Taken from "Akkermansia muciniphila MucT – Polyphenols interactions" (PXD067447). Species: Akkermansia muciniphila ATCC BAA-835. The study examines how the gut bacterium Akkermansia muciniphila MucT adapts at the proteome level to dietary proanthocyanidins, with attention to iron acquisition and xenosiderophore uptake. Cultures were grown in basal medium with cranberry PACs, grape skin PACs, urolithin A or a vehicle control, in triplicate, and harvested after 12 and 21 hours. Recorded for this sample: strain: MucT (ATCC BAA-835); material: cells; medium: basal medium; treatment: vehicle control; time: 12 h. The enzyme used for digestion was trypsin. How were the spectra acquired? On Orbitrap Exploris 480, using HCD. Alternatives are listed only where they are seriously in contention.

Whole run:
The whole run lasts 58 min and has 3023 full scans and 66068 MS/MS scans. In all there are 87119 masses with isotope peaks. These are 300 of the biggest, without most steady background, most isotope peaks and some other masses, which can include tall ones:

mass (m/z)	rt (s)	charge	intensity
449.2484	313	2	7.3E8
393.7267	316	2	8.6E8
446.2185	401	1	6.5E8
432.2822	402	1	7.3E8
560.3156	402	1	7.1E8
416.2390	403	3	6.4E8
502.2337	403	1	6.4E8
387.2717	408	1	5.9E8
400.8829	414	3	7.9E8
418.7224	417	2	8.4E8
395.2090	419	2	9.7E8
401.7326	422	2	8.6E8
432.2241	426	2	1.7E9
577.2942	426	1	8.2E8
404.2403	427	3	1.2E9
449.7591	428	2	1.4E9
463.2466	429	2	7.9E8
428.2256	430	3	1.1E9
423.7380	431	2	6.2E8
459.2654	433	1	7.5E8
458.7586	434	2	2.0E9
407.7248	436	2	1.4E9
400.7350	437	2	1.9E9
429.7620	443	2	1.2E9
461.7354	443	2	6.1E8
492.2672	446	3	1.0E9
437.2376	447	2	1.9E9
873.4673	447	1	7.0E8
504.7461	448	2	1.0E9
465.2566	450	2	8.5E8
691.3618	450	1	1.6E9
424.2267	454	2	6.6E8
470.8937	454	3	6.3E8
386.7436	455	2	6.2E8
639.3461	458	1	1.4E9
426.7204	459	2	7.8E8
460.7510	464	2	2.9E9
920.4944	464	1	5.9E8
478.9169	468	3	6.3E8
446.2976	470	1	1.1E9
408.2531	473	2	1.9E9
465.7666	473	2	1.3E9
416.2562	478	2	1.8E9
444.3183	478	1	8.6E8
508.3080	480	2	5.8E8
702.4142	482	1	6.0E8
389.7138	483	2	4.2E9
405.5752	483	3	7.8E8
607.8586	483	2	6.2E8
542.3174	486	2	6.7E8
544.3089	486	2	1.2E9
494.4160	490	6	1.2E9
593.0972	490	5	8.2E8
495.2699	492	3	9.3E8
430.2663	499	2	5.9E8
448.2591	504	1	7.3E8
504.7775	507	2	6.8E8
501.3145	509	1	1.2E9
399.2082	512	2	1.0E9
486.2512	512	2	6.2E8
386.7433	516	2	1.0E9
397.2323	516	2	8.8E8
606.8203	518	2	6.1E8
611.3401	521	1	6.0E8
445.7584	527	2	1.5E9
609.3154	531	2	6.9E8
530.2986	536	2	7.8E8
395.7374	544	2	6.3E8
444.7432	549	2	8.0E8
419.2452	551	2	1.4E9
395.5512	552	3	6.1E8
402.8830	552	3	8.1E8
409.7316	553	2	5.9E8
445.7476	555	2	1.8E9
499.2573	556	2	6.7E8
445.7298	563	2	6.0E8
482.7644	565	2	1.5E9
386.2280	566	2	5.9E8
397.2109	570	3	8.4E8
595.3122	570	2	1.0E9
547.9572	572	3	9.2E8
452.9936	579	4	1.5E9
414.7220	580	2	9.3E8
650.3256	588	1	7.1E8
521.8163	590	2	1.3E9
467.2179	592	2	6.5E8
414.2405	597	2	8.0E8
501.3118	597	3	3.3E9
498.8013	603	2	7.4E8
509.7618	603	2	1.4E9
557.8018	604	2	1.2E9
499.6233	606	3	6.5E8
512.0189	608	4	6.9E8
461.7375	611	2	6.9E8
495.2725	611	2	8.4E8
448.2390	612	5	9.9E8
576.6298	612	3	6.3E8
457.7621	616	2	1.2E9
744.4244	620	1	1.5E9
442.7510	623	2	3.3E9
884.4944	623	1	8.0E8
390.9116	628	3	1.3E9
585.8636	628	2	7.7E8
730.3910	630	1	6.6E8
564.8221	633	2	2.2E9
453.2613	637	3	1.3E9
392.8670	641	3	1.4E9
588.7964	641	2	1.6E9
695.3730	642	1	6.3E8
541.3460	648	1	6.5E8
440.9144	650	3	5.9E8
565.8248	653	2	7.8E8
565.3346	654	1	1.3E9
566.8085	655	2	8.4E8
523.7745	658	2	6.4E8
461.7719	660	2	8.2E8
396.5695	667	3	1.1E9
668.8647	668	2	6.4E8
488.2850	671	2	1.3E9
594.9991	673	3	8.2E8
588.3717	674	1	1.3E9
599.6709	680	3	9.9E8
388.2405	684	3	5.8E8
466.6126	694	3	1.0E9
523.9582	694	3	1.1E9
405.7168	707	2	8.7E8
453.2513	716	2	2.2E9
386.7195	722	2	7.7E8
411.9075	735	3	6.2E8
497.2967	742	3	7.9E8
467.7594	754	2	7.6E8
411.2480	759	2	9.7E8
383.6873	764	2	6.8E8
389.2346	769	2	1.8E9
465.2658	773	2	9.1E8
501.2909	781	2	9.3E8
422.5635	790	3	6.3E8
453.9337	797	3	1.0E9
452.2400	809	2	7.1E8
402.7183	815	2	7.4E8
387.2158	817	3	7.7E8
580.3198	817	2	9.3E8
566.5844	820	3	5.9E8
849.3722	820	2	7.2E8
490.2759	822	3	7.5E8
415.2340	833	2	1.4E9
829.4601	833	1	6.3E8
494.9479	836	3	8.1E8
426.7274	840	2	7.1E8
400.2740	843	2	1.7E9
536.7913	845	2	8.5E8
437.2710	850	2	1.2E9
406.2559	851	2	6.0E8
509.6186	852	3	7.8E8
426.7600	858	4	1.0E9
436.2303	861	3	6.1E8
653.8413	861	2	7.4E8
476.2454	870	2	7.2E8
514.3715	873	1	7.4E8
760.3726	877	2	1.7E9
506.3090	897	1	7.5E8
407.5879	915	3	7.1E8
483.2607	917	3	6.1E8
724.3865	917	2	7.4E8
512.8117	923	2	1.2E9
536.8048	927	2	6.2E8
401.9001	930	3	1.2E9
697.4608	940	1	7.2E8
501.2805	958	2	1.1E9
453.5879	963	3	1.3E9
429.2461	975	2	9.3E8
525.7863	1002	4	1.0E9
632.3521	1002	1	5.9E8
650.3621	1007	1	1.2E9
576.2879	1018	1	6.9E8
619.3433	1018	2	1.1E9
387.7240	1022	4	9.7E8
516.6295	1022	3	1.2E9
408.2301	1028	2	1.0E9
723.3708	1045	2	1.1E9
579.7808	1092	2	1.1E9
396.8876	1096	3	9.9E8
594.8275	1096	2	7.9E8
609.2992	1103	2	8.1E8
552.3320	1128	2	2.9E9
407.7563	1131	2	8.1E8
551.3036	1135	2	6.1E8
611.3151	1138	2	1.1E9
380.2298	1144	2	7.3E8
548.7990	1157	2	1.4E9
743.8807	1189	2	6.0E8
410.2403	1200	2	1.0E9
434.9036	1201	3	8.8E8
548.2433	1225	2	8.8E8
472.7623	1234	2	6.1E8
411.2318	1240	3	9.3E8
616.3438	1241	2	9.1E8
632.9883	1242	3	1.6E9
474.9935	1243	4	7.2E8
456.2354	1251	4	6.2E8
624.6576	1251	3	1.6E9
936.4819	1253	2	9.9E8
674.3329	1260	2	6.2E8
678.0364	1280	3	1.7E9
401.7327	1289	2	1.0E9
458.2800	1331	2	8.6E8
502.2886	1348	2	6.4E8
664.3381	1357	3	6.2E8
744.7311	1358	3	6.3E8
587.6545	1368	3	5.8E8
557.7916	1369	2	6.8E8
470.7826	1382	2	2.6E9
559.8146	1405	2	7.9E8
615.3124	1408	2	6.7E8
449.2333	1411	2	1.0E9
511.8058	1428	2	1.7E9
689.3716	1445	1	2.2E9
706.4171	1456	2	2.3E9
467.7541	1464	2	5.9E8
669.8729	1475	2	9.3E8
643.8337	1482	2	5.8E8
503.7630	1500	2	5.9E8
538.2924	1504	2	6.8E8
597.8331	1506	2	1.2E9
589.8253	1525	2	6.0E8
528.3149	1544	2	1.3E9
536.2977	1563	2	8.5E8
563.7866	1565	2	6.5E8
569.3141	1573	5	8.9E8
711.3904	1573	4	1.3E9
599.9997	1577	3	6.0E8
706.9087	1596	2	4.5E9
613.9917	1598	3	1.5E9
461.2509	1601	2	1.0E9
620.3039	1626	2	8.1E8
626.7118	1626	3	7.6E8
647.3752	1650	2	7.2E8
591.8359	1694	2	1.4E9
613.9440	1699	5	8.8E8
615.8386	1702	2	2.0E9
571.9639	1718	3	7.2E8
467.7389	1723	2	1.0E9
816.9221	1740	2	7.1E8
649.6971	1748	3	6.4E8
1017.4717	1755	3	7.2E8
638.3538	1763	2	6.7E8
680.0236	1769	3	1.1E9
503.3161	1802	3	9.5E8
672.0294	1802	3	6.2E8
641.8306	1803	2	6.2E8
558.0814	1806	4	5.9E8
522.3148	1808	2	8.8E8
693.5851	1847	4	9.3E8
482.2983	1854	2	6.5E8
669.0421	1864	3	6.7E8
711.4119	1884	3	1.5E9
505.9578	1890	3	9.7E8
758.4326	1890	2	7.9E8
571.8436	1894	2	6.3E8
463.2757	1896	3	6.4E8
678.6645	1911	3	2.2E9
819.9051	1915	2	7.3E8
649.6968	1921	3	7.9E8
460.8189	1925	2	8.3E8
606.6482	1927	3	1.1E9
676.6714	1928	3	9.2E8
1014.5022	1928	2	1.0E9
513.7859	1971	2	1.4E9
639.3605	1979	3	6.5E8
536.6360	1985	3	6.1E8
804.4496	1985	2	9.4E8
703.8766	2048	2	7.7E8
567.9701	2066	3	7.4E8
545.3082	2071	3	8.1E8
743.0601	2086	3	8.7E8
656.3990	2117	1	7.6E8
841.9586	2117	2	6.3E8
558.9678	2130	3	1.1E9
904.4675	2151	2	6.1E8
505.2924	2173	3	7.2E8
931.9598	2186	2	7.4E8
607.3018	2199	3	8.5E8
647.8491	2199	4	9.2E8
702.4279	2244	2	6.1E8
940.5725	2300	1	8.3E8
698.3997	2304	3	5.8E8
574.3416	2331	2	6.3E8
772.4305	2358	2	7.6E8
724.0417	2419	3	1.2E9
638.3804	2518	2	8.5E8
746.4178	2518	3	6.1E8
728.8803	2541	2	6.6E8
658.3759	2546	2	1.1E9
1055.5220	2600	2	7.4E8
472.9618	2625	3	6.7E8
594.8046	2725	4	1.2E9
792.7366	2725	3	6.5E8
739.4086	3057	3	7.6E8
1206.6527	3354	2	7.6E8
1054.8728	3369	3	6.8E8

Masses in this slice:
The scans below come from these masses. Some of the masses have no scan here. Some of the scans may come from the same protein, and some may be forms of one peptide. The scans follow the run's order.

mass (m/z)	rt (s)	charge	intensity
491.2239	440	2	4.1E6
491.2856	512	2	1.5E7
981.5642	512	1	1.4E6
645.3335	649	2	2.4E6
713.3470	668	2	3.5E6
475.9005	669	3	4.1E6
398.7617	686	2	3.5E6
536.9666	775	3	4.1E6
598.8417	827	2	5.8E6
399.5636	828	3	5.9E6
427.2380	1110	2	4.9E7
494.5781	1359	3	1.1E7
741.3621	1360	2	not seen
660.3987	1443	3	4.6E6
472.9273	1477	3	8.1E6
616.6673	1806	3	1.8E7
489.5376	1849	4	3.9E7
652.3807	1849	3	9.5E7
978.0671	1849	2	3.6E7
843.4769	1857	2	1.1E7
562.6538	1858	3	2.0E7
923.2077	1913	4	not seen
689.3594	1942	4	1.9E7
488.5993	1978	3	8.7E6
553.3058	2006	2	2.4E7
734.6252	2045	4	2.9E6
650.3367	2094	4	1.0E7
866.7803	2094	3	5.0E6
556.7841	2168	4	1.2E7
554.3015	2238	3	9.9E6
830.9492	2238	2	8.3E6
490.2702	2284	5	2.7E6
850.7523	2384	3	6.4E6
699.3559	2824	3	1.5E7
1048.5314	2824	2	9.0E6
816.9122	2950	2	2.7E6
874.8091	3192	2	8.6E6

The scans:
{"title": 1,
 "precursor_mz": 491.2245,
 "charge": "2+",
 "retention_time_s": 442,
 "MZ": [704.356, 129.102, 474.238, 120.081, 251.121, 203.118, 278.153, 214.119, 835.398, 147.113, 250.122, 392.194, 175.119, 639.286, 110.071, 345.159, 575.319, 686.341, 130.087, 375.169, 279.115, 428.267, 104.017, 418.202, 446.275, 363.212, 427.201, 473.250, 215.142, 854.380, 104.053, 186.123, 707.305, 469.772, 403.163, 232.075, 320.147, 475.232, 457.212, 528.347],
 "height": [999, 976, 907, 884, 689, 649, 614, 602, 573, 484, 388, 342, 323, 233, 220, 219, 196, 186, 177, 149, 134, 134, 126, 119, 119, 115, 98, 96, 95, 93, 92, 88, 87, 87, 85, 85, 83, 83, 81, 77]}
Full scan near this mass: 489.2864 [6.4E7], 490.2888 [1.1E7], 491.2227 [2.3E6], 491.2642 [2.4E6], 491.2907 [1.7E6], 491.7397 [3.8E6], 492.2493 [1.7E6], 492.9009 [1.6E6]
Explained peaks: 110.071 imm(H), 175.119 y1, 320.147 y5++, 427.201 y3, 639.286 y5
Candidates: {"LNDPDHDR": "probable"}
Source protein: Nicotinate-nucleotide adenylyltransferase (Amuc_2124, B2UPQ5)
Another precursor seems to contribute: FMEENGKK (2+), giving 147.113 y1, 279.115 b2, 446.275 y4, 575.319 y5, 704.356 y6, 835.398 y7

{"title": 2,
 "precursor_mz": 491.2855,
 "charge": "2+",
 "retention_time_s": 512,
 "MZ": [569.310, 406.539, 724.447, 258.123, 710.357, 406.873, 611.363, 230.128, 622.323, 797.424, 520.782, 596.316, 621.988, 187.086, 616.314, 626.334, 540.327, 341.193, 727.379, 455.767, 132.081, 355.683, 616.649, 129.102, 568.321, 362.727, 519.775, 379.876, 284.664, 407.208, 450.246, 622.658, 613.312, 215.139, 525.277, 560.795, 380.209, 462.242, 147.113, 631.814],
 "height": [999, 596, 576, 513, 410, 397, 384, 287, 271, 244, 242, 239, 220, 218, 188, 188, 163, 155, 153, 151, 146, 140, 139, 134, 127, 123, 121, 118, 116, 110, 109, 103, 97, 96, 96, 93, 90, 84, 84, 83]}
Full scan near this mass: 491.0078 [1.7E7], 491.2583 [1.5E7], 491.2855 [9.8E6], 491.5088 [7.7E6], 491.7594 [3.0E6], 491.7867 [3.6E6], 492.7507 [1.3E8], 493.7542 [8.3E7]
Explained peaks: 129.102 y1-H2O, 147.113 y1, 230.128 a2, 258.123 b2, 362.727 y6++, 450.246 internal LAHQ, 455.767 y7++, 540.327 y4, 611.363 y5, 724.447 y6
Candidates: {"AWLAHQKK": "secure"}
Source protein: Uncharacterized protein (Amuc_0332, B2UMW5)

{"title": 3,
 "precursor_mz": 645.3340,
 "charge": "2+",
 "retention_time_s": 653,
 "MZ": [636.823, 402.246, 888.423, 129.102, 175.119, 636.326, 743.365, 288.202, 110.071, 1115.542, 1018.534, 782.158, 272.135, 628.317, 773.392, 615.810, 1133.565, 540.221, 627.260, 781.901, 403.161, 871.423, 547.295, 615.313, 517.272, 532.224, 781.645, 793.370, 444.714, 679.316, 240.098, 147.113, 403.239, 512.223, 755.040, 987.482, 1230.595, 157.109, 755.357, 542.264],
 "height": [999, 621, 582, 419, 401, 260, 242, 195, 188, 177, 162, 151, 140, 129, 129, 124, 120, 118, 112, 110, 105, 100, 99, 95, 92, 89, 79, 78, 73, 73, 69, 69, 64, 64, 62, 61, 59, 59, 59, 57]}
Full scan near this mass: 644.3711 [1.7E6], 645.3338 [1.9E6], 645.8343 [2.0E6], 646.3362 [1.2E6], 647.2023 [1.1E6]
Explained peaks: 157.109 y1-H2O, 175.119 y1, 272.135 b2, 402.246 y3, 444.714 b7++, 517.272 y4, 547.295 b4, 628.317 y5-H2O, 636.326 parent-H2O++, 636.823 parent-NH3++, 743.365 y6, 773.392 b6, 888.423 b7, 987.482 b8, 1018.534 y8, 1115.542 b9, 1133.565 y9
Candidates: {"RDFKPEDVQR": "secure"}
Source protein: Nitroreductase (Amuc_1440, B2UKY9)

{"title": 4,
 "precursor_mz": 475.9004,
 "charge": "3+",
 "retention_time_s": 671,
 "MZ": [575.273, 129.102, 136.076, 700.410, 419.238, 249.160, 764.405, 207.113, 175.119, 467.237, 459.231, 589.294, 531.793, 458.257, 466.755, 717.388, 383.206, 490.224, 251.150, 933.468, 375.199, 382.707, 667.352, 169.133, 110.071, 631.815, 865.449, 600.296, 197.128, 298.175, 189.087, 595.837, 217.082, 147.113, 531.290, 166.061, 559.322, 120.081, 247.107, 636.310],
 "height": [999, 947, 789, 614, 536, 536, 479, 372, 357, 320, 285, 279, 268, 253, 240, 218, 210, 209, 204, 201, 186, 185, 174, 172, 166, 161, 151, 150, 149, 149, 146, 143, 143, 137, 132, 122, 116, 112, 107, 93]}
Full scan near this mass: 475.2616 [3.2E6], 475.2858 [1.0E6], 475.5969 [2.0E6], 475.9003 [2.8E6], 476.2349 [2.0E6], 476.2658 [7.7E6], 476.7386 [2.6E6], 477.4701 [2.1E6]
Explained peaks: 136.076 imm(Y), 175.119 y1, 249.160 a2, 375.199 y3, 467.237 y8++, 490.224 y4, 575.273 y10++, 589.294 y5, 631.815 y11++, 717.388 y6, 933.468 y8
Candidates: {"YISESEKVDAER": "secure"}
Source protein: Uncharacterized protein (Amuc_0332, B2UMW5)
Another precursor seems to contribute: SFKPVTPSNRYK (3+), giving 147.113 y1, 559.322 b5, 667.352 y5, 764.405 y6, 865.449 y7

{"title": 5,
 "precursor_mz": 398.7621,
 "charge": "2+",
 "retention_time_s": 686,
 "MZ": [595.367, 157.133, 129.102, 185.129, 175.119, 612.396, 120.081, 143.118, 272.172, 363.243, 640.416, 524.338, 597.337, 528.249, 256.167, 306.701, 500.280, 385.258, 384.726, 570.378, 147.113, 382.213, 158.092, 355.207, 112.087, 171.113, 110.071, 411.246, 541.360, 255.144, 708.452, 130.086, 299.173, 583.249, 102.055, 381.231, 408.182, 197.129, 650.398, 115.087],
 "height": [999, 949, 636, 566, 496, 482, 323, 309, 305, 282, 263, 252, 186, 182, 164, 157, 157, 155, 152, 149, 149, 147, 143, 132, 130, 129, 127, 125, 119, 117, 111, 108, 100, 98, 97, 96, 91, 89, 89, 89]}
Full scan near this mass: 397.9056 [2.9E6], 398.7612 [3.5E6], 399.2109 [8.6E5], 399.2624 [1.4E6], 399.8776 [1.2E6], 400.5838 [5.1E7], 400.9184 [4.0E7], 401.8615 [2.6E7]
Explained peaks: 112.087 imm(R-NH3), 157.133 a2, 158.092 y1-NH3, 175.119 y1, 185.129 b2, 255.144 y2-NH3, 256.167 b3, 272.172 y2, 306.701 y5++, 363.243 y6++, 411.246 y3-NH3, 541.360 y4, 595.367 y5-NH3, 612.396 y5, 708.452 y6-NH3
Candidates: {"ALALRPR": "secure"}
Source protein: ABC transporter related (Amuc_1296, B2URN5)
Another precursor seems to contribute: QRENAPDIPR (3+), giving 385.258 y3, 500.280 y4, 528.249 b4, 597.337 y5

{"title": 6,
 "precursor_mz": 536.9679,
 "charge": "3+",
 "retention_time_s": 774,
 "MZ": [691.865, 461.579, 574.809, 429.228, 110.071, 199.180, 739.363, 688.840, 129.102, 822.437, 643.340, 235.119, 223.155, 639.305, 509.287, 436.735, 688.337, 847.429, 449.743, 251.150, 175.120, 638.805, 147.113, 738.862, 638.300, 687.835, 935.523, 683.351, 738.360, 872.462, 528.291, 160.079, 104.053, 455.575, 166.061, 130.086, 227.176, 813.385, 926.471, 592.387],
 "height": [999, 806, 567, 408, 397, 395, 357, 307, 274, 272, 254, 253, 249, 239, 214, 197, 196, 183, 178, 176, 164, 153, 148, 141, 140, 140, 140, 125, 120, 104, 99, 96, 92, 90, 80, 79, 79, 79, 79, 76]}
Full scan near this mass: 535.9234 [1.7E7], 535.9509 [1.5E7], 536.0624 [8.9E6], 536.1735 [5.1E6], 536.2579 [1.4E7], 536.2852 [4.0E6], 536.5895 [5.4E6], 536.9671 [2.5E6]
Explained peaks: 104.053 imm(M), 110.071 imm(H), 175.120 y1, 199.180 a2, 227.176 b2, 429.228 y10+++, 461.579 y11+++, 509.287 y8++, 574.809 y9++, 643.340 y10++, 683.351 y11-NH3++, 691.865 y11++
Candidates: {"ILPHMHLVEHARR": "probable"}
Source protein: Peptidase T (pepT, B2UNN9)
Another precursor seems to contribute: HIDDKGFIK (2+), giving 147.113 y1, 251.150 b2, 592.387 y5, 813.385 b7, 822.437 y7, 926.471 b8, 935.523 y8

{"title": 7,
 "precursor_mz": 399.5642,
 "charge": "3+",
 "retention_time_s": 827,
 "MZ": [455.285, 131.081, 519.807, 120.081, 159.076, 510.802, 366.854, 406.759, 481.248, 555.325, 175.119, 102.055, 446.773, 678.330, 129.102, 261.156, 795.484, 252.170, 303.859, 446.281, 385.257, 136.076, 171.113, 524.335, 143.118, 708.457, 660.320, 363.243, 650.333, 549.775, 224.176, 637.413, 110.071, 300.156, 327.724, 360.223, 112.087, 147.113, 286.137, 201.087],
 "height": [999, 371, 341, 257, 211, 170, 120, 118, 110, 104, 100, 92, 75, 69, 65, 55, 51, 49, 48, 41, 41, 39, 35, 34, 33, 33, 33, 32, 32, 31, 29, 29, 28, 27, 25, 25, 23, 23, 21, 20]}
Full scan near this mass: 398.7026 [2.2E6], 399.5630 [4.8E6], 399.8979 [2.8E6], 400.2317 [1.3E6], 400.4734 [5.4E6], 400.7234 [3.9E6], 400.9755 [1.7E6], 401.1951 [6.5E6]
Explained peaks: 102.055 imm(E), 112.087 imm(R-NH3), 131.081 a2, 159.076 b2, 175.119 y1, 201.087 internal AE, 303.859 y8+++, 327.724 y5++, 363.243 y6++, 385.257 y3, 406.759 y7++, 446.281 y8-H2O++, 446.773 y8-NH3++, 455.285 y8++, 510.802 y9-H2O++, 519.807 y9++, 524.335 y4-NH3, 555.325 y10++, 637.413 y5-NH3, 708.457 y6-NH3, 795.484 y7-NH3
Candidates: {"SAEPSAIRPIR": "secure"}
Source protein: Small ribosomal subunit protein bS6 (rpsF, B2UL25)

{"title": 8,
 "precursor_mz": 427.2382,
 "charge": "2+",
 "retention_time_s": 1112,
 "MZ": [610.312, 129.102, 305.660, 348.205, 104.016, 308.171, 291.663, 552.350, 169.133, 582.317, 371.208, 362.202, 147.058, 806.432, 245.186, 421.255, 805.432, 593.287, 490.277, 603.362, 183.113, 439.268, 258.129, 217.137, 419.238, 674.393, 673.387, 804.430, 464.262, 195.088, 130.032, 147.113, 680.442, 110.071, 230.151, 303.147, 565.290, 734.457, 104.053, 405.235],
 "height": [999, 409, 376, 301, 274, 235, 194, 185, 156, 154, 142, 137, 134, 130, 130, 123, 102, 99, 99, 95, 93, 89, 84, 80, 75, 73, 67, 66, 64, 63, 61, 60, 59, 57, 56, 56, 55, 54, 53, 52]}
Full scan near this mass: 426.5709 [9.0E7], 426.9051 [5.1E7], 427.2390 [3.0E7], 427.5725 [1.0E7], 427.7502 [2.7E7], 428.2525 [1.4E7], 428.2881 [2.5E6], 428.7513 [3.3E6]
Explained peaks: 110.071 imm(H), 129.102 y1-H2O, 147.113 y1, 258.129 b2, 371.208 b3
Candidates: {"AWLAHQK": "favoured"}
Source protein: Uncharacterized protein (Amuc_0332, B2UMW5), if the peptide is right

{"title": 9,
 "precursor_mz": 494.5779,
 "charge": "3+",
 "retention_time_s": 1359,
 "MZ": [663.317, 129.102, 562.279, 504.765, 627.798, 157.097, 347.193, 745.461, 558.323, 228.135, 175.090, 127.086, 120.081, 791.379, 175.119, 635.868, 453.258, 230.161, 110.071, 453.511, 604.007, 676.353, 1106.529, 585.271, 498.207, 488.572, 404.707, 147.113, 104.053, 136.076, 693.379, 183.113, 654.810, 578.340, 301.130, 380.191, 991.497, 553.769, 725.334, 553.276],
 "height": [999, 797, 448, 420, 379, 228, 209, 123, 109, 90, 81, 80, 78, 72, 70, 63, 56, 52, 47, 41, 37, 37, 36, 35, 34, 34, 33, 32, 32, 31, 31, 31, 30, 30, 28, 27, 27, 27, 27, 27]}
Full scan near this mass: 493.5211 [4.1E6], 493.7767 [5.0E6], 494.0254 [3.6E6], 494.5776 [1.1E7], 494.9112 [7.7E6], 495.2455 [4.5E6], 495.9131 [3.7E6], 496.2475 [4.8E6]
Explained peaks: 104.053 imm(M), 129.102 a2, 136.076 imm(Y), 157.097 b2, 175.119 y1, 228.135 b3, 347.193 y5++, 404.707 y6++, 488.572 parent-H2O+++, 504.765 y8++, 553.276 y9-H2O++, 553.769 y9-NH3++, 562.279 y9++, 627.798 y10++, 654.810 y11-NH3++, 663.317 y11++, 676.353 y5-NH3, 693.379 y5, 791.379 y6-NH3, 991.497 y8-NH3, 1106.529 y9-NH3
Candidates: {"GVAMDSLDQYRAR": "secure"}
Source protein: Nitroreductase (Amuc_1440, B2UKY9)

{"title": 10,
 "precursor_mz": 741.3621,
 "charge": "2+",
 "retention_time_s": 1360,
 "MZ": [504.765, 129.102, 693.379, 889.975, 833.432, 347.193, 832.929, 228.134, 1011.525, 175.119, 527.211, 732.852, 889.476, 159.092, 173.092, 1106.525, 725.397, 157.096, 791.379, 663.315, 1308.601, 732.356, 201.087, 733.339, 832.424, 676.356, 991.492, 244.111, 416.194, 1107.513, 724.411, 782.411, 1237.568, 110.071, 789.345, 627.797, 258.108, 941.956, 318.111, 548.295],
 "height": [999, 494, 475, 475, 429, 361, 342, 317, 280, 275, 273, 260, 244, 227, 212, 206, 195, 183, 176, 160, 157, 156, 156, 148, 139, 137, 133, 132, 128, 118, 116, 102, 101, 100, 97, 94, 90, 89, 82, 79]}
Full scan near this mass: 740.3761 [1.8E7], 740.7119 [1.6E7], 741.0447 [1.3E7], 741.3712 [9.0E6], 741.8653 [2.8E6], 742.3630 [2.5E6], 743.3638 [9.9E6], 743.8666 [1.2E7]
Same neutral mass as scan 9, at another charge and at about the same time. The peaks in common include that scan's b2, b3, y1, y5, y8++, y10++ and y11++.
Explained peaks: 129.102 a2, 157.096 b2, 175.119 y1, 228.134 b3, 318.111 internal AMD, 504.765 y8++, 548.295 y4-NH3, 627.797 y10++, 663.315 y11++, 676.356 y5-NH3, 693.379 y5, 732.356 parent-H2O++, 732.852 parent-NH3++, 789.345 b8, 791.379 y6-NH3, 991.492 y8-NH3, 1106.525 y9-NH3, 1237.568 y10-NH3, 1308.601 y11-NH3
Candidates: {"GVAMDSLDQYRAR": "probable"}
Source protein: Nitroreductase (Amuc_1440, B2UKY9)

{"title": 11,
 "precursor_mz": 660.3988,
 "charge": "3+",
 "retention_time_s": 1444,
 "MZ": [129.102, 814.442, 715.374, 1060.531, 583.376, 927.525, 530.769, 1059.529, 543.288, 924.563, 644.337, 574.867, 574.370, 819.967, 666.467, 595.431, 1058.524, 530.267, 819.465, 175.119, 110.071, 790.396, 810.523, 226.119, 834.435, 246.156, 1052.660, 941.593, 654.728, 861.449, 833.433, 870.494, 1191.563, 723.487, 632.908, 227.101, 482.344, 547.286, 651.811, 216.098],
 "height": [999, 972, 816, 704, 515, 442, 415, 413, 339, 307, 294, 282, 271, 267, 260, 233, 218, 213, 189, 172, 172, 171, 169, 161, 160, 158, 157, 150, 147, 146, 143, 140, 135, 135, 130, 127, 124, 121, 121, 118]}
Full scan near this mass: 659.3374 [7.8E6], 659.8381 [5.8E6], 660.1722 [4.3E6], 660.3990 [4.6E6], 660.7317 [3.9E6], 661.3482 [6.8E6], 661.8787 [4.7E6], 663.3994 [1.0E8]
Explained peaks: 175.119 y1, 216.098 internal AGS, 246.156 y2, 482.344 b4, 543.288 y5, 574.370 b11-H2O++, 574.867 b11-NH3++, 583.376 b11++, 595.431 b5, 632.908 b12++, 644.337 y6, 654.728 parent-NH3+++, 666.467 b6, 715.374 y7, 723.487 b7, 810.523 b8, 814.442 y8, 924.563 b9, 927.525 y9, 1052.660 b10
Candidates: {"RVILLAGSNKLVATPAEAR": "secure"}
Source protein: LUD domain-containing protein (Amuc_1287, B2URM7)

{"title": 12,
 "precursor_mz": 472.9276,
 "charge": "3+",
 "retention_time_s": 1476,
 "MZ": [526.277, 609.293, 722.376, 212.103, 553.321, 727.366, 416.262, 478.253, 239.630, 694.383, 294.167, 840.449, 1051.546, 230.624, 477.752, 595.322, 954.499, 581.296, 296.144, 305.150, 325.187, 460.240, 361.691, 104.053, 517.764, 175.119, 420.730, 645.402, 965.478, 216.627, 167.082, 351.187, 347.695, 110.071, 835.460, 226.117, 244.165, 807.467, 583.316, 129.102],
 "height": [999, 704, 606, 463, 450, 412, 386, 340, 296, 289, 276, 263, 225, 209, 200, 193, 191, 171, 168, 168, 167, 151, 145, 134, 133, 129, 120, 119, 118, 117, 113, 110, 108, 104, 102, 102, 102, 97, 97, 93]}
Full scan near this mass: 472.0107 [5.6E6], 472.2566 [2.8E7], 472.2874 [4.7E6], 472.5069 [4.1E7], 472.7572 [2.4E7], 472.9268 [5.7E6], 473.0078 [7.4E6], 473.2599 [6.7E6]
Explained peaks: 110.071 imm(H), 129.102 y1-H2O, 325.187 b3, 595.322 y9++
Candidates: {"LNPQIHLQYYK": "uncertain"}
Source protein: Small ribosomal subunit protein bS6 (rpsF, B2UL25), if the peptide is right

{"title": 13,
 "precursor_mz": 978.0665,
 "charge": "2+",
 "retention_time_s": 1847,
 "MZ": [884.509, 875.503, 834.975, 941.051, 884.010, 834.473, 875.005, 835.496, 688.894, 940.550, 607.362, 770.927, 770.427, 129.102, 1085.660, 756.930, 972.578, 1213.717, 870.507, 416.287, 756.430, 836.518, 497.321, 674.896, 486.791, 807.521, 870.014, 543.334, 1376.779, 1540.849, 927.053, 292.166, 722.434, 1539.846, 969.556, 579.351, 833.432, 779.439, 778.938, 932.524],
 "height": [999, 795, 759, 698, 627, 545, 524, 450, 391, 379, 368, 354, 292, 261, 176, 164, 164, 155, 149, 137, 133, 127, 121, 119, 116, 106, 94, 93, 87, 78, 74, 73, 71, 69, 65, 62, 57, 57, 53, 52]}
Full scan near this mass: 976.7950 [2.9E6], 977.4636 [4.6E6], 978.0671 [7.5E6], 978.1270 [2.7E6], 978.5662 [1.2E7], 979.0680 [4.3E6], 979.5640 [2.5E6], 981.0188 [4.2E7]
Explained peaks: 292.166 internal YK, 416.287 y4, 486.791 b8++, 497.321 b4, 543.334 b9++, 579.351 y5, 607.362 b10++, 688.894 b11++, 722.434 b6, 770.427 b12++, 770.927 b12++ iso1, 834.473 b13++, 834.975 b13++ iso1, 875.005 b14-H2O++, 875.503 b14-NH3++, 884.010 b14++, 884.509 b14++ iso1, 940.550 b15++, 941.051 b15++ iso1, 969.556 parent-NH3++, 972.578 b8, 1085.660 b9, 1213.717 b10, 1376.779 b11, 1539.846 b12, 1540.849 b12 iso1
Candidates: {"LRLNPQIHLQYYKVLG": "secure"}
Source protein: Small ribosomal subunit protein bS6 (rpsF, B2UL25)

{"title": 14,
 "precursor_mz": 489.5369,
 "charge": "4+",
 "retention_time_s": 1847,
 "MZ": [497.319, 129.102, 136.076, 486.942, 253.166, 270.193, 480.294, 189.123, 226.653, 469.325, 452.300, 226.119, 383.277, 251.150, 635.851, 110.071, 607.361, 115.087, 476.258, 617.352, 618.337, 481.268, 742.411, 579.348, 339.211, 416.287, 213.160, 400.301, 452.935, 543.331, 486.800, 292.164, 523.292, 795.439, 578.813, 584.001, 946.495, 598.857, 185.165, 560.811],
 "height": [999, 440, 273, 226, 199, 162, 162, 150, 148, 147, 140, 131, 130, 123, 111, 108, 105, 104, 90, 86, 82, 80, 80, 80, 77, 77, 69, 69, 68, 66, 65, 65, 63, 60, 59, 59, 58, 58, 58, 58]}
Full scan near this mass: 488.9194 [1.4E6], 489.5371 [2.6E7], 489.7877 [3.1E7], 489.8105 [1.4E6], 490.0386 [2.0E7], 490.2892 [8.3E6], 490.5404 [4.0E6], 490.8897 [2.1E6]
The same neutral mass as scan 13, in a different charge state and at about the same time. Recurring here: scan 13's b4, b9++, b10++, y4 and y5.
Explained peaks: 110.071 imm(H), 136.076 imm(Y), 185.165 internal VL-CO, 189.123 y2, 213.160 internal VL, 226.119 internal PQ, 251.150 internal IH, 253.166 b2-NH3, 270.193 b2, 292.164 internal YK, 383.277 b3, 416.287 y4, 469.325 a4, 476.258 internal PQIH, 480.294 b4-NH3, 486.942 y12+++, 497.319 b4, 543.331 b9++, 560.811 y9++, 579.348 y5, 607.361 b10++, 617.352 y10++, 742.411 y6
Candidates: {"LRLNPQIHLQYYKVLG": "secure"}
Source protein: Small ribosomal subunit protein bS6 (rpsF, B2UL25)

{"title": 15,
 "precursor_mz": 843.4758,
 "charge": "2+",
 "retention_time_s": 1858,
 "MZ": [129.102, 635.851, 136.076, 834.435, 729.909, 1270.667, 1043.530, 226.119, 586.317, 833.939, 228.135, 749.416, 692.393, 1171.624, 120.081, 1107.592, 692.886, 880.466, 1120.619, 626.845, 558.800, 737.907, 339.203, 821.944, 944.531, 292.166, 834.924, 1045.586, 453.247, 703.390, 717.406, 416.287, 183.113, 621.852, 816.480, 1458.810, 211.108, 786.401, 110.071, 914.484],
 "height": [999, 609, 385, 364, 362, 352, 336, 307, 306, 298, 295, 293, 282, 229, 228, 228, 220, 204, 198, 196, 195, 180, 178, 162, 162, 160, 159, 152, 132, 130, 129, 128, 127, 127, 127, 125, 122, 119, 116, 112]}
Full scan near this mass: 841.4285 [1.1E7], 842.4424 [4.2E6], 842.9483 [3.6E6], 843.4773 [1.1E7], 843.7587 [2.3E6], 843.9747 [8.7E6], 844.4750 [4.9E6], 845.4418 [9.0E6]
Against scan 13, the neutral mass is about 269.18 Da lighter. Shared peaks include that scan's y4. Shifted by that mass: that scan's b4 to 228.135 (b2 here), b6 to 453.247 (b4 here), b8 to 703.390 (b6 here), b9 to 816.480 (b7 here), b10 to 944.531 (b8 here).
Explained peaks: 110.071 imm(H), 136.076 imm(Y), 211.108 b2-NH3, 228.135 b2, 339.203 internal PQI, 416.287 y4, 453.247 b4, 703.390 b6, 717.406 internal PQIHLQ, 729.909 y12++, 749.416 b12++, 816.480 b7, 944.531 b8, 1107.592 b9, 1120.619 y9, 1270.667 b10, 1458.810 y12
Candidates: {"LNPQIHLQYYKVLG": "secure"}
Source protein: Small ribosomal subunit protein bS6 (rpsF, B2UL25)

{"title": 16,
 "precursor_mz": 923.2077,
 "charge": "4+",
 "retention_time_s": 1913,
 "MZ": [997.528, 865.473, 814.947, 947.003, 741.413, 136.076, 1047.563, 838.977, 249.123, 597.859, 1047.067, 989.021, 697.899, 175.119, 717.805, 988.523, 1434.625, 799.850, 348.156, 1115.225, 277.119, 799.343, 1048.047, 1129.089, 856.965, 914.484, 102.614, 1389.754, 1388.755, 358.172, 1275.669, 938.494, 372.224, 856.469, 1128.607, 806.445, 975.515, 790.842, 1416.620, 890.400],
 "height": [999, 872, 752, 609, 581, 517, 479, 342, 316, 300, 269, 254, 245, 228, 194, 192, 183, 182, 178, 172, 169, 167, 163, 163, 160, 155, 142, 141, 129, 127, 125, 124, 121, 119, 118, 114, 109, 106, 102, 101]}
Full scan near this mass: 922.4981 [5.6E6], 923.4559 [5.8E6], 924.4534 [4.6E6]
Explained peaks: 136.076 imm(Y), 175.119 y1, 249.123 a2, 277.119 b2, 348.156 b3, 597.859 y10++, 697.899 y12++, 741.413 y13++, 790.842 b14-NH3++, 799.343 b14++, 799.850 b14++ iso1, 806.445 y14-NH3++, 814.947 y14++, 856.469 y15-H2O++, 856.965 y15-NH3++, 865.473 y15++, 890.400 b16-H2O++, 938.494 y16-NH3++, 947.003 y16++, 989.021 y17-NH3++, 997.528 y17++, 1047.067 y18++, 1047.563 y18++ iso1, 1128.607 y19++, 1416.620 b13-H2O, 1434.625 b13
Candidates: {"EFAYESNHLSAGQYVTYTFSAEPSAIRPIRER": "probable"}
Source protein: Small ribosomal subunit protein bS6 (rpsF, B2UL25)

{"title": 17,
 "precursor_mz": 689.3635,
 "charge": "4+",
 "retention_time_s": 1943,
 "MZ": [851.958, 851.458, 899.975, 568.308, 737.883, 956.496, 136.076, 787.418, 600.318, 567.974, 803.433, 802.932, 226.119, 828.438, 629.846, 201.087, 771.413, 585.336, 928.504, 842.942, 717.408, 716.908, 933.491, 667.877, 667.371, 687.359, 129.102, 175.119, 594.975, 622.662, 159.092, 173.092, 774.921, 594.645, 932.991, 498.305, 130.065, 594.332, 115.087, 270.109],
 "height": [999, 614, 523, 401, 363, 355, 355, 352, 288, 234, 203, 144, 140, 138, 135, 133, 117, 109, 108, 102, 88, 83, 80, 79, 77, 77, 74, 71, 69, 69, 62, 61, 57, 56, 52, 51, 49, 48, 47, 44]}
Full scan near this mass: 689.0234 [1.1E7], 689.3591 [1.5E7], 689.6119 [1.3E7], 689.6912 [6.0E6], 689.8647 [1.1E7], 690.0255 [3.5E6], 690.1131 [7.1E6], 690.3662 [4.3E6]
Explained peaks: 159.092 imm(W), 175.119 y1, 226.119 internal QP, 498.305 b4, 568.308 b5-NH3, 585.336 b5, 594.332 y10++, 600.318 y16+++, 629.846 y11++, 687.359 y12++, 737.883 y13++, 771.413 b6, 787.418 y14++, 828.438 b7, 842.942 y15-NH3++, 899.975 y16++, 928.504 a8, 956.496 b8
Candidates: {"LREVSWGQPQVTDASHLVVFCARR": "secure"}
Source protein: Nitroreductase (Amuc_1440, B2UKY9)

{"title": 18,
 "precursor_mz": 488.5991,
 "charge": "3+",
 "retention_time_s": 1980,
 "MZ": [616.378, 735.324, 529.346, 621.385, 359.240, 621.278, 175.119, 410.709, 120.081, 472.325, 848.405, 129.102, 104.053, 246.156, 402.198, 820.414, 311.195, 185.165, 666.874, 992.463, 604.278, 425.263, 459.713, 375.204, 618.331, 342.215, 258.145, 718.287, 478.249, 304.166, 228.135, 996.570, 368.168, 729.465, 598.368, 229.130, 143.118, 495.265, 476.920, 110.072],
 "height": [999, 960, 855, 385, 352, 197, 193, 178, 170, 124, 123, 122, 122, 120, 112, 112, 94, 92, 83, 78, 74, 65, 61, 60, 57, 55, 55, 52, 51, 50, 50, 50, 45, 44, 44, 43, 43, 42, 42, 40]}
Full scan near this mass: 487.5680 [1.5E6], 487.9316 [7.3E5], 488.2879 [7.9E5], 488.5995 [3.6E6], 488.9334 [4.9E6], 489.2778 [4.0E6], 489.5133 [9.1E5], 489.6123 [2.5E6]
Explained peaks: 104.053 imm(M), 120.081 imm(F), 175.119 y1, 228.135 internal NL, 229.130 y2-NH3, 246.156 y2, 258.145 internal LSG, 342.215 y3-NH3, 359.240 y3, 368.168 b6++, 459.713 b8-NH3++, 472.325 y4, 529.346 y5, 598.368 y6-H2O, 616.378 y6, 621.278 b5, 666.874 y12++, 729.465 y7, 735.324 b6, 820.414 a7, 848.405 b7, 992.463 b9
Candidates: {"MARFDNLSGLLAR": "secure"}
Source protein: Nicotinate-nucleotide adenylyltransferase (Amuc_2124, B2UPQ5)

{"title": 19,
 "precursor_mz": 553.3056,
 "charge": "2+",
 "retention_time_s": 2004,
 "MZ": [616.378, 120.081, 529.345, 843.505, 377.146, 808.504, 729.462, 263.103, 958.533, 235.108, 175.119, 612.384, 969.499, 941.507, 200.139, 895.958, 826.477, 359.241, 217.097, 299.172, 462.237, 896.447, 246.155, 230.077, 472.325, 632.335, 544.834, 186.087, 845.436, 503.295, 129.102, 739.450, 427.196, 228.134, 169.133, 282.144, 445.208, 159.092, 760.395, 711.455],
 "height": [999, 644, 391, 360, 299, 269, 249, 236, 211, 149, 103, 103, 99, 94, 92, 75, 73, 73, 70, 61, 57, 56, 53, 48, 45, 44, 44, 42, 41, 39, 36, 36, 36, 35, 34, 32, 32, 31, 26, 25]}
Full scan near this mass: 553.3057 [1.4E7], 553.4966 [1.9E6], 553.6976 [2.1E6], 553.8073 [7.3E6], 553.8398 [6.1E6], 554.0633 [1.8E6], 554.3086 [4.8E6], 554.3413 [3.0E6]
Compared with scan 18, the neutral mass is about 358.18 Da lighter. The peaks in common include that scan's y1, y2, y3, y4, y5, y6 and y7. Moved by the same mass: that scan's b5 to 263.103 (b2 here), b6 to 377.146 (b3 here).
Explained peaks: 120.081 imm(F), 175.119 y1, 200.139 internal NL-CO, 228.134 internal NL, 230.077 internal DN, 235.108 a2, 246.155 y2, 263.103 b2, 359.241 y3, 377.146 b3, 472.325 y4, 529.345 y5, 616.378 y6, 711.455 y7-H2O, 729.462 y7, 826.477 y8-NH3, 843.505 y8, 941.507 y9-NH3, 958.533 y9
Candidates: {"FDNLSGLLAR": "secure"}
Source protein: Nicotinate-nucleotide adenylyltransferase (Amuc_2124, B2UPQ5)

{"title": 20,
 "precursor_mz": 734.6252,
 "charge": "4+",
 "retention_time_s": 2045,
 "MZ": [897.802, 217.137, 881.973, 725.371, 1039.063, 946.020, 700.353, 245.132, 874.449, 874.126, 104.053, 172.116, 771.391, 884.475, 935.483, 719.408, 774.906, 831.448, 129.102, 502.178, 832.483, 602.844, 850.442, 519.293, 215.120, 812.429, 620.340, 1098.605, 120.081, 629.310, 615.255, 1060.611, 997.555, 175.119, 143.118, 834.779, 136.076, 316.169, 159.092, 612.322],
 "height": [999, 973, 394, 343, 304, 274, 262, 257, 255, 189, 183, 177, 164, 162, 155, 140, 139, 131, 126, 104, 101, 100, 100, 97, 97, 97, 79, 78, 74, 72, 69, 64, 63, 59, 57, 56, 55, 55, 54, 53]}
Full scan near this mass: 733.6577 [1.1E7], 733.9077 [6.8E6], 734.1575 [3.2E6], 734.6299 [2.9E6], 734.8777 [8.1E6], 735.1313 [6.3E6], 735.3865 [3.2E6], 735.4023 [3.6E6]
Explained peaks: 104.053 imm(M), 120.081 imm(F), 159.092 imm(W), 175.119 y1, 217.137 a2, 245.132 b2, 316.169 b3, 612.322 y10++, 725.371 y12++, 774.906 y13++, 831.448 y14++, 850.442 y21+++, 874.126 y22+++, 881.973 y15++, 897.802 y23+++, 935.483 y24+++, 946.020 y16++, 1039.063 y17++
Candidates: {"MIAADEDIWKTLVPEEAHRSALHFR": "probable"}
Source protein: Nicotinate-nucleotide adenylyltransferase (Amuc_2124, B2UPQ5)

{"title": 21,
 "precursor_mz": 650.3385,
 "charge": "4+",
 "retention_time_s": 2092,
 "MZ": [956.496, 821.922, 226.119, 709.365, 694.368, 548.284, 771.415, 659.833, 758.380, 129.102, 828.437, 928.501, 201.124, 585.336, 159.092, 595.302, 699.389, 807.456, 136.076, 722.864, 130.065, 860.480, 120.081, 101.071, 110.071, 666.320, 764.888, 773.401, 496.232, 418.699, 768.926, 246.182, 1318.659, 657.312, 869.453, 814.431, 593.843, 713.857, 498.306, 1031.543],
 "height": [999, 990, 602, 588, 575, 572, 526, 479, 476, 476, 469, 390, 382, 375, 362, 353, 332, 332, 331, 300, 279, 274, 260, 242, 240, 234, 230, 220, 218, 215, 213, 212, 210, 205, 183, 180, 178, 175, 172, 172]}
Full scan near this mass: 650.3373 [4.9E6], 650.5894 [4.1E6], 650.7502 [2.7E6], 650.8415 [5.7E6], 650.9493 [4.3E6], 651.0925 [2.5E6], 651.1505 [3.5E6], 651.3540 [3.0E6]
Against scan 17, this peptide measures about 156.10 Da lighter. Recurring here: that scan's b4, b5, b6, b7 and b8. Shifted by that mass, divided by the ion's charge: that scan's y13++ to 659.833 (y12++ here), y14++ to 709.365 (y13++ here), y16++ to 821.922 (y15++ here), y16+++ to 548.284 (y15+++ here).
Explained peaks: 101.071 imm(Q), 110.071 imm(H), 120.081 imm(F), 159.092 imm(W), 201.124 internal VT, 226.119 internal QP, 496.232 y4, 498.306 b4, 548.284 y15+++, 585.336 b5, 595.302 y5, 659.833 y12++, 694.368 y6, 709.365 y13++, 764.888 y14-NH3++, 771.415 b6, 773.401 y14++, 807.456 y7, 821.922 y15++, 828.437 b7, 928.501 a8, 956.496 b8, 1031.543 y9, 1318.659 y12
Candidates: {"LREVSWGQPQVTDASHLVVFCAR": "secure"}
Source protein: Nitroreductase (Amuc_1440, B2UKY9)

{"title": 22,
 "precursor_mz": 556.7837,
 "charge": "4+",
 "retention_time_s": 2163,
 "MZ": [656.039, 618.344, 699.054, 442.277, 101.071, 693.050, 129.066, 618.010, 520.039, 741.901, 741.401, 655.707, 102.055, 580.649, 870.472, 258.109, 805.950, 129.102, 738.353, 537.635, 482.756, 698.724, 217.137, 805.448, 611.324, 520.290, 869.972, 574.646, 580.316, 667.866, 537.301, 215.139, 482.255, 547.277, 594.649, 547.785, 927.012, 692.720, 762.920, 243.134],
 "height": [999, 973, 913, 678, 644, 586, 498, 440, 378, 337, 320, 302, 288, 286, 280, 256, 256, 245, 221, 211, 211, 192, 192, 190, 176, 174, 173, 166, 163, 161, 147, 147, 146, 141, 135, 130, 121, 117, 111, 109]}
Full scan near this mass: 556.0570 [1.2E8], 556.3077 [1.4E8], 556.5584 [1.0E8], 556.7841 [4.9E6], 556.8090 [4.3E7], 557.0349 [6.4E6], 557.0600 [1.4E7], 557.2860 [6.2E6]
Explained peaks: 102.055 imm(E), 217.137 a2, 738.353 y6
Candidates: {"MIAADEDIWKTLVPEEAHR": "uncertain"}
Source protein: Nicotinate-nucleotide adenylyltransferase (Amuc_2124, B2UPQ5), if the peptide is right

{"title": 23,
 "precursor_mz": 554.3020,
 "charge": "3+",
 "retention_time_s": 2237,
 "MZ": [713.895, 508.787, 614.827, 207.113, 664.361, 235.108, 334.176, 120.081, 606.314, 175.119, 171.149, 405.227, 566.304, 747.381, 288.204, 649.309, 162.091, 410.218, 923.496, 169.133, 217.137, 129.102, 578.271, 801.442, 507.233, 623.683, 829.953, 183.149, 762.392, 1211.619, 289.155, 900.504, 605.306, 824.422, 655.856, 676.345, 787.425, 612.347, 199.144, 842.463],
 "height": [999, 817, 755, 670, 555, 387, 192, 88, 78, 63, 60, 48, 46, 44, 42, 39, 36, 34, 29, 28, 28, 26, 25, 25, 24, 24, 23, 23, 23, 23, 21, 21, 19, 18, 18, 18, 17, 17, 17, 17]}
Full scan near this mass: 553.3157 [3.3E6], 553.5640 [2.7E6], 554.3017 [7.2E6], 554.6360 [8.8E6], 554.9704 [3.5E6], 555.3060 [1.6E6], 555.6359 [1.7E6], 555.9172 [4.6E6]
Explained peaks: 120.081 imm(F), 171.149 internal VV-CO, 175.119 y1, 199.144 internal VV, 207.113 a2, 235.108 b2, 334.176 b3, 405.227 y3, 508.787 y9++, 566.304 y10++, 605.306 y5, 606.314 y11-NH3++, 614.827 y11++, 664.361 y12++, 676.345 y6, 713.895 y13++, 747.381 y7, 787.425 y14++, 1211.619 y11-NH3
Candidates: {"SFVVPDLRAAAEVMR": "secure"}
Source protein: LUD domain-containing protein (Amuc_1287, B2URM7)

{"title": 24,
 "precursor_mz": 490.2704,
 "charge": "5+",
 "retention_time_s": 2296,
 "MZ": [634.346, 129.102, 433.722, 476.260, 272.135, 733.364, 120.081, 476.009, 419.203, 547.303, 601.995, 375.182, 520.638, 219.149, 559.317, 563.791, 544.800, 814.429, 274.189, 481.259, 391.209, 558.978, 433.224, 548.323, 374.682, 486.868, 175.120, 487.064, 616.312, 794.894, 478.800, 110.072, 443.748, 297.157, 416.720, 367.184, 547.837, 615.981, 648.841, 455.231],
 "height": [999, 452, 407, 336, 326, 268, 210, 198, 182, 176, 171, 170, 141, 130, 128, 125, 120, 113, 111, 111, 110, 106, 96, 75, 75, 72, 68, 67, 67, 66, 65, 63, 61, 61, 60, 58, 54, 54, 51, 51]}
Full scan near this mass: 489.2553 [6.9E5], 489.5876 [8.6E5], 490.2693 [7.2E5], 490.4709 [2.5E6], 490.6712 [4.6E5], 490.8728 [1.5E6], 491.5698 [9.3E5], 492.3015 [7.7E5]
Relative to scan 3, this peptide measures about 1157.66 Da heavier. The peaks in common include scan 3's b2, b4 and y1.
Explained peaks: 120.081 imm(F), 175.120 y1, 272.135 b2, 274.189 y2, 391.209 a3, 419.203 b3, 486.868 parent-NH3^5, 487.064 parent-NH3^5 iso1, 520.638 y12+++, 547.303 b4, 558.978 y13+++, 559.317 y13+++ iso1, 601.995 y14+++, 634.346 y15+++
Candidates: {"RDFKPEDVQRYLERIVEVR": "probable"}
Source protein: Nitroreductase (Amuc_1440, B2UKY9)

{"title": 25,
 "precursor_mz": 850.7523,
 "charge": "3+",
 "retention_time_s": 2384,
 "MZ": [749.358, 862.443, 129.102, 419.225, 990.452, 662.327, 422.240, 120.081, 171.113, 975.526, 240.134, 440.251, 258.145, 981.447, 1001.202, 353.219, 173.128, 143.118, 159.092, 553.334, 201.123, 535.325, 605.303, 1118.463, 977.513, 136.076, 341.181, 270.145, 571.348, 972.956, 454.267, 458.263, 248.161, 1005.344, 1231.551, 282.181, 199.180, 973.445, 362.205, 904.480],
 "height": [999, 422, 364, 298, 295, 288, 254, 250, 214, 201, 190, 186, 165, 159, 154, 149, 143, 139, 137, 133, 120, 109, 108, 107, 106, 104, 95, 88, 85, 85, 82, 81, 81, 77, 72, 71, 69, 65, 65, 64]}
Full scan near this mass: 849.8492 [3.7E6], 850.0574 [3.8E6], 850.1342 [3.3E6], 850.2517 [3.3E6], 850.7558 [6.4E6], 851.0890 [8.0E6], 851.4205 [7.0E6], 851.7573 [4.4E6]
Explained peaks: no ion series assigned
Candidates: unassigned

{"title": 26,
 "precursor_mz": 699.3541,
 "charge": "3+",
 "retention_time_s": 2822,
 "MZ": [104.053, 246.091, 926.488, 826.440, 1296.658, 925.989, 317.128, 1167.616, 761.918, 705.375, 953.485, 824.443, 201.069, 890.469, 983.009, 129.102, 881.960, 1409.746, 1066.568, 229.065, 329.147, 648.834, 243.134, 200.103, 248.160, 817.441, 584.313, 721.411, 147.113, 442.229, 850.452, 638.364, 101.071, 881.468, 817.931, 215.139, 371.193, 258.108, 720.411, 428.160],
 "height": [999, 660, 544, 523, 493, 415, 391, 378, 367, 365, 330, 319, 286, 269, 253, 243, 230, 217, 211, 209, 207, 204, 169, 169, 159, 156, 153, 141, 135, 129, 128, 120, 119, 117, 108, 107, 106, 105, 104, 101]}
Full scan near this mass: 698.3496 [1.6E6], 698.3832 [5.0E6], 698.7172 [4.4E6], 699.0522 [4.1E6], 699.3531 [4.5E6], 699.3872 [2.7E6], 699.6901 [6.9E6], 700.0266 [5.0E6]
Explained peaks: 101.071 imm(Q), 104.053 imm(M), 129.102 y1-H2O, 147.113 y1, 200.103 internal AQ, 215.139 internal TL, 229.065 b2-NH3, 243.134 internal EL, 246.091 b2, 248.160 y2, 258.108 internal QE, 317.128 b3, 329.147 internal AQE, 371.193 internal QEL, 428.160 b4-NH3, 442.229 internal AQEL, 584.313 y9++, 638.364 y5, 648.834 y10++, 705.375 y11++, 761.918 y12++, 817.441 y13-H2O++, 817.931 y13-NH3++, 824.443 y6, 826.440 y13++, 881.468 y14-H2O++, 881.960 y14-NH3++, 890.469 y14++, 925.989 y15++, 926.488 y15++ iso1, 953.485 y7, 983.009 y16++, 1066.568 y8, 1167.616 y9, 1296.658 y10, 1409.746 y11
Candidates: {"MNAQELIETLEWRYATK": "secure"}
Source protein: Nitroreductase (Amuc_1440, B2UKY9)

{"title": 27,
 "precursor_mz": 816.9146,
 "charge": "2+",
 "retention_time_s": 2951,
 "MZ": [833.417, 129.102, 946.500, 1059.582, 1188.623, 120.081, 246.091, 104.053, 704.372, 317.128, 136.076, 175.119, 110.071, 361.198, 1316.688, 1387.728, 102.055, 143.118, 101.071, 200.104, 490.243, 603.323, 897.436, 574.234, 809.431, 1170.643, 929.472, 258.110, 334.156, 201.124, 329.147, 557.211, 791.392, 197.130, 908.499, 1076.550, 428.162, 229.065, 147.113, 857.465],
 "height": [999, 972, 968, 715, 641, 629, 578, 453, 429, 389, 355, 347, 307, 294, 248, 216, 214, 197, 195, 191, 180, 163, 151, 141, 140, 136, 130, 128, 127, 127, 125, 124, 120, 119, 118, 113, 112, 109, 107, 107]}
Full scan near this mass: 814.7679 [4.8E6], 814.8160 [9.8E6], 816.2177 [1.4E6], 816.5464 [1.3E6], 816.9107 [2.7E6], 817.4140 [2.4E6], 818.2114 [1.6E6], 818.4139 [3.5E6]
Relative to scan 26, this peptide measures about 463.23 Da lighter. Shared peaks include that scan's b2 and b3. Moved by the same mass: scan 26's y10 to 833.417 (y6 here), y11 to 946.500 (y7 here).
Explained peaks: 101.071 imm(Q), 102.055 imm(E), 104.053 imm(M), 175.119 y1, 200.104 internal AQ, 229.065 b2-NH3, 246.091 b2, 258.110 internal QE, 317.128 b3, 329.147 internal AQE, 361.198 y2, 428.162 b4-NH3, 490.243 y3, 574.234 b5, 603.323 y4, 704.372 y5, 833.417 y6, 929.472 y7-NH3, 946.500 y7, 1059.582 y8, 1188.623 y9, 1316.688 y10, 1387.728 y11
Candidates: {"MNAQELIETLEWR": "probable"}
Source protein: Nitroreductase (Amuc_1440, B2UKY9)

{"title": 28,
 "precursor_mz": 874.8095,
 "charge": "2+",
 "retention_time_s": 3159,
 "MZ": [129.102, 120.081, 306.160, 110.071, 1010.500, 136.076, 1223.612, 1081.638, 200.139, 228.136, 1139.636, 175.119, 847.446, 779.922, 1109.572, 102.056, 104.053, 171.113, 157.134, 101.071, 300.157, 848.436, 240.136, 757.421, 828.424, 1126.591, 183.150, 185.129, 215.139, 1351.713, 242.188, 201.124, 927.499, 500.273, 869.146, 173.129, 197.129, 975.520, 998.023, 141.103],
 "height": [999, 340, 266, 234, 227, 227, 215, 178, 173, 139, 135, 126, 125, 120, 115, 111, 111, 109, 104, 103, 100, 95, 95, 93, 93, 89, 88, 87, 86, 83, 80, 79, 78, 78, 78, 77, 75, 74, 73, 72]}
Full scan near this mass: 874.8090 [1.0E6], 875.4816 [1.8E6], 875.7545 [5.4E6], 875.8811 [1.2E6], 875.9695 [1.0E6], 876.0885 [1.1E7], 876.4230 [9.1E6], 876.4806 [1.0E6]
Explained peaks: no ion series assigned
Candidates: unassigned
Several fragments fit a peptide of similar m/z: ELKEKFPDAVLKNVYEILADMR (3+), giving 175.119 y1, 306.160 y2, 500.273 b4, 1010.500 y8, 1109.572 y9, 1223.612 y10, 1351.713 y11

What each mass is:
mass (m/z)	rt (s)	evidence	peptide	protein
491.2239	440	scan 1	LNDPDHDR	Nicotinate-nucleotide adenylyltransferase (B2UPQ5)
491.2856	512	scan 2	AWLAHQKK	Uncharacterized protein (B2UMW5)
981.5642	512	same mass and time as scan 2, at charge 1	AWLAHQKK	Uncharacterized protein (B2UMW5)
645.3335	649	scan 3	RDFKPEDVQR	Nitroreductase (B2UKY9)
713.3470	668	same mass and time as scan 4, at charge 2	YISESEKVDAER	Uncharacterized protein (B2UMW5)
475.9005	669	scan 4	YISESEKVDAER	Uncharacterized protein (B2UMW5)
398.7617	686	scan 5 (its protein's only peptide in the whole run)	ALALRPR	ABC transporter related (B2URN5) (rests on one peptide)
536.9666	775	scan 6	ILPHMHLVEHARR	pepT
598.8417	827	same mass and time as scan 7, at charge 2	SAEPSAIRPIR	rpsF
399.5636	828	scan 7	SAEPSAIRPIR	rpsF
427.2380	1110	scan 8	AWLAHQK (uncertain)	Uncharacterized protein (B2UMW5), if the peptide is right
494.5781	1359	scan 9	GVAMDSLDQYRAR	Nitroreductase (B2UKY9)
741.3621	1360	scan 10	GVAMDSLDQYRAR	Nitroreductase (B2UKY9)
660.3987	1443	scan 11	RVILLAGSNKLVATPAEAR	LUD domain-containing protein (B2URM7)
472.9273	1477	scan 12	LNPQIHLQYYK (uncertain)	rpsF, if the peptide is right
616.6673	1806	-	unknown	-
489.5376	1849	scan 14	LRLNPQIHLQYYKVLG	rpsF
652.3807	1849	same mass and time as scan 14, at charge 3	LRLNPQIHLQYYKVLG	rpsF
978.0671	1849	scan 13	LRLNPQIHLQYYKVLG	rpsF
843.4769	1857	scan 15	LNPQIHLQYYKVLG	rpsF
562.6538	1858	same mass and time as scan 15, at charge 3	LNPQIHLQYYKVLG	rpsF
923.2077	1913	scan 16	EFAYESNHLSAGQYVTYTFSAEPSAIRPIRER	rpsF
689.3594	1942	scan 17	LREVSWGQPQVTDASHLVVFCARR	Nitroreductase (B2UKY9)
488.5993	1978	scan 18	MARFDNLSGLLAR	Nicotinate-nucleotide adenylyltransferase (B2UPQ5)
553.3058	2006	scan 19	FDNLSGLLAR	Nicotinate-nucleotide adenylyltransferase (B2UPQ5)
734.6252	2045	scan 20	MIAADEDIWKTLVPEEAHRSALHFR	Nicotinate-nucleotide adenylyltransferase (B2UPQ5)
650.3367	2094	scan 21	LREVSWGQPQVTDASHLVVFCAR	Nitroreductase (B2UKY9)
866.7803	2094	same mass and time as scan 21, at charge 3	LREVSWGQPQVTDASHLVVFCAR	Nitroreductase (B2UKY9)
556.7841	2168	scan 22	MIAADEDIWKTLVPEEAHR (uncertain)	Nicotinate-nucleotide adenylyltransferase (B2UPQ5), if the peptide is right
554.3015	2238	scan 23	SFVVPDLRAAAEVMR	LUD domain-containing protein (B2URM7)
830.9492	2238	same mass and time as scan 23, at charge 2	SFVVPDLRAAAEVMR	LUD domain-containing protein (B2URM7)
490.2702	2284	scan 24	RDFKPEDVQRYLERIVEVR	Nitroreductase (B2UKY9)
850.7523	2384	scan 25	unknown	-
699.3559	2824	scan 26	MNAQELIETLEWRYATK	Nitroreductase (B2UKY9)
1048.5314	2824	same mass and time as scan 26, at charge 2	MNAQELIETLEWRYATK	Nitroreductase (B2UKY9)
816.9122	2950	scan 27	MNAQELIETLEWR	Nitroreductase (B2UKY9)
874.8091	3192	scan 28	unknown	-

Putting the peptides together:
- Scans 1, 18, 19 and 20: 4 peptides of Nicotinate-nucleotide adenylyltransferase (Amuc_2124, B2UPQ5). These scans cover residues 145-152, 322-334 and 438-462 of its 462 residues. Scan 22 may belong here too.
- Scans 2 and 4: 2 peptides of Uncharacterized protein (Amuc_0332, B2UMW5). These scans cover residues 60-67 and 102-113 of its 149 residues. Scan 8 may belong here too.
- Scans 3, 9, 10, 17, 21, 24, 26 and 27: 7 peptides of Nitroreductase (Amuc_1440, B2UKY9). These scans cover residues 3-19 and 65-119 of its 215 residues.
- Scans 7, 13, 14, 15 and 16: 4 peptides of Small ribosomal subunit protein bS6 (rpsF, B2UL25). These scans cover residues 47-94 of its 94 residues. Scan 12 may belong here too.
- Scans 11 and 23: 2 peptides of LUD domain-containing protein (Amuc_1287, B2URM7). These scans cover residues 21-35 and 129-147 of its 210 residues.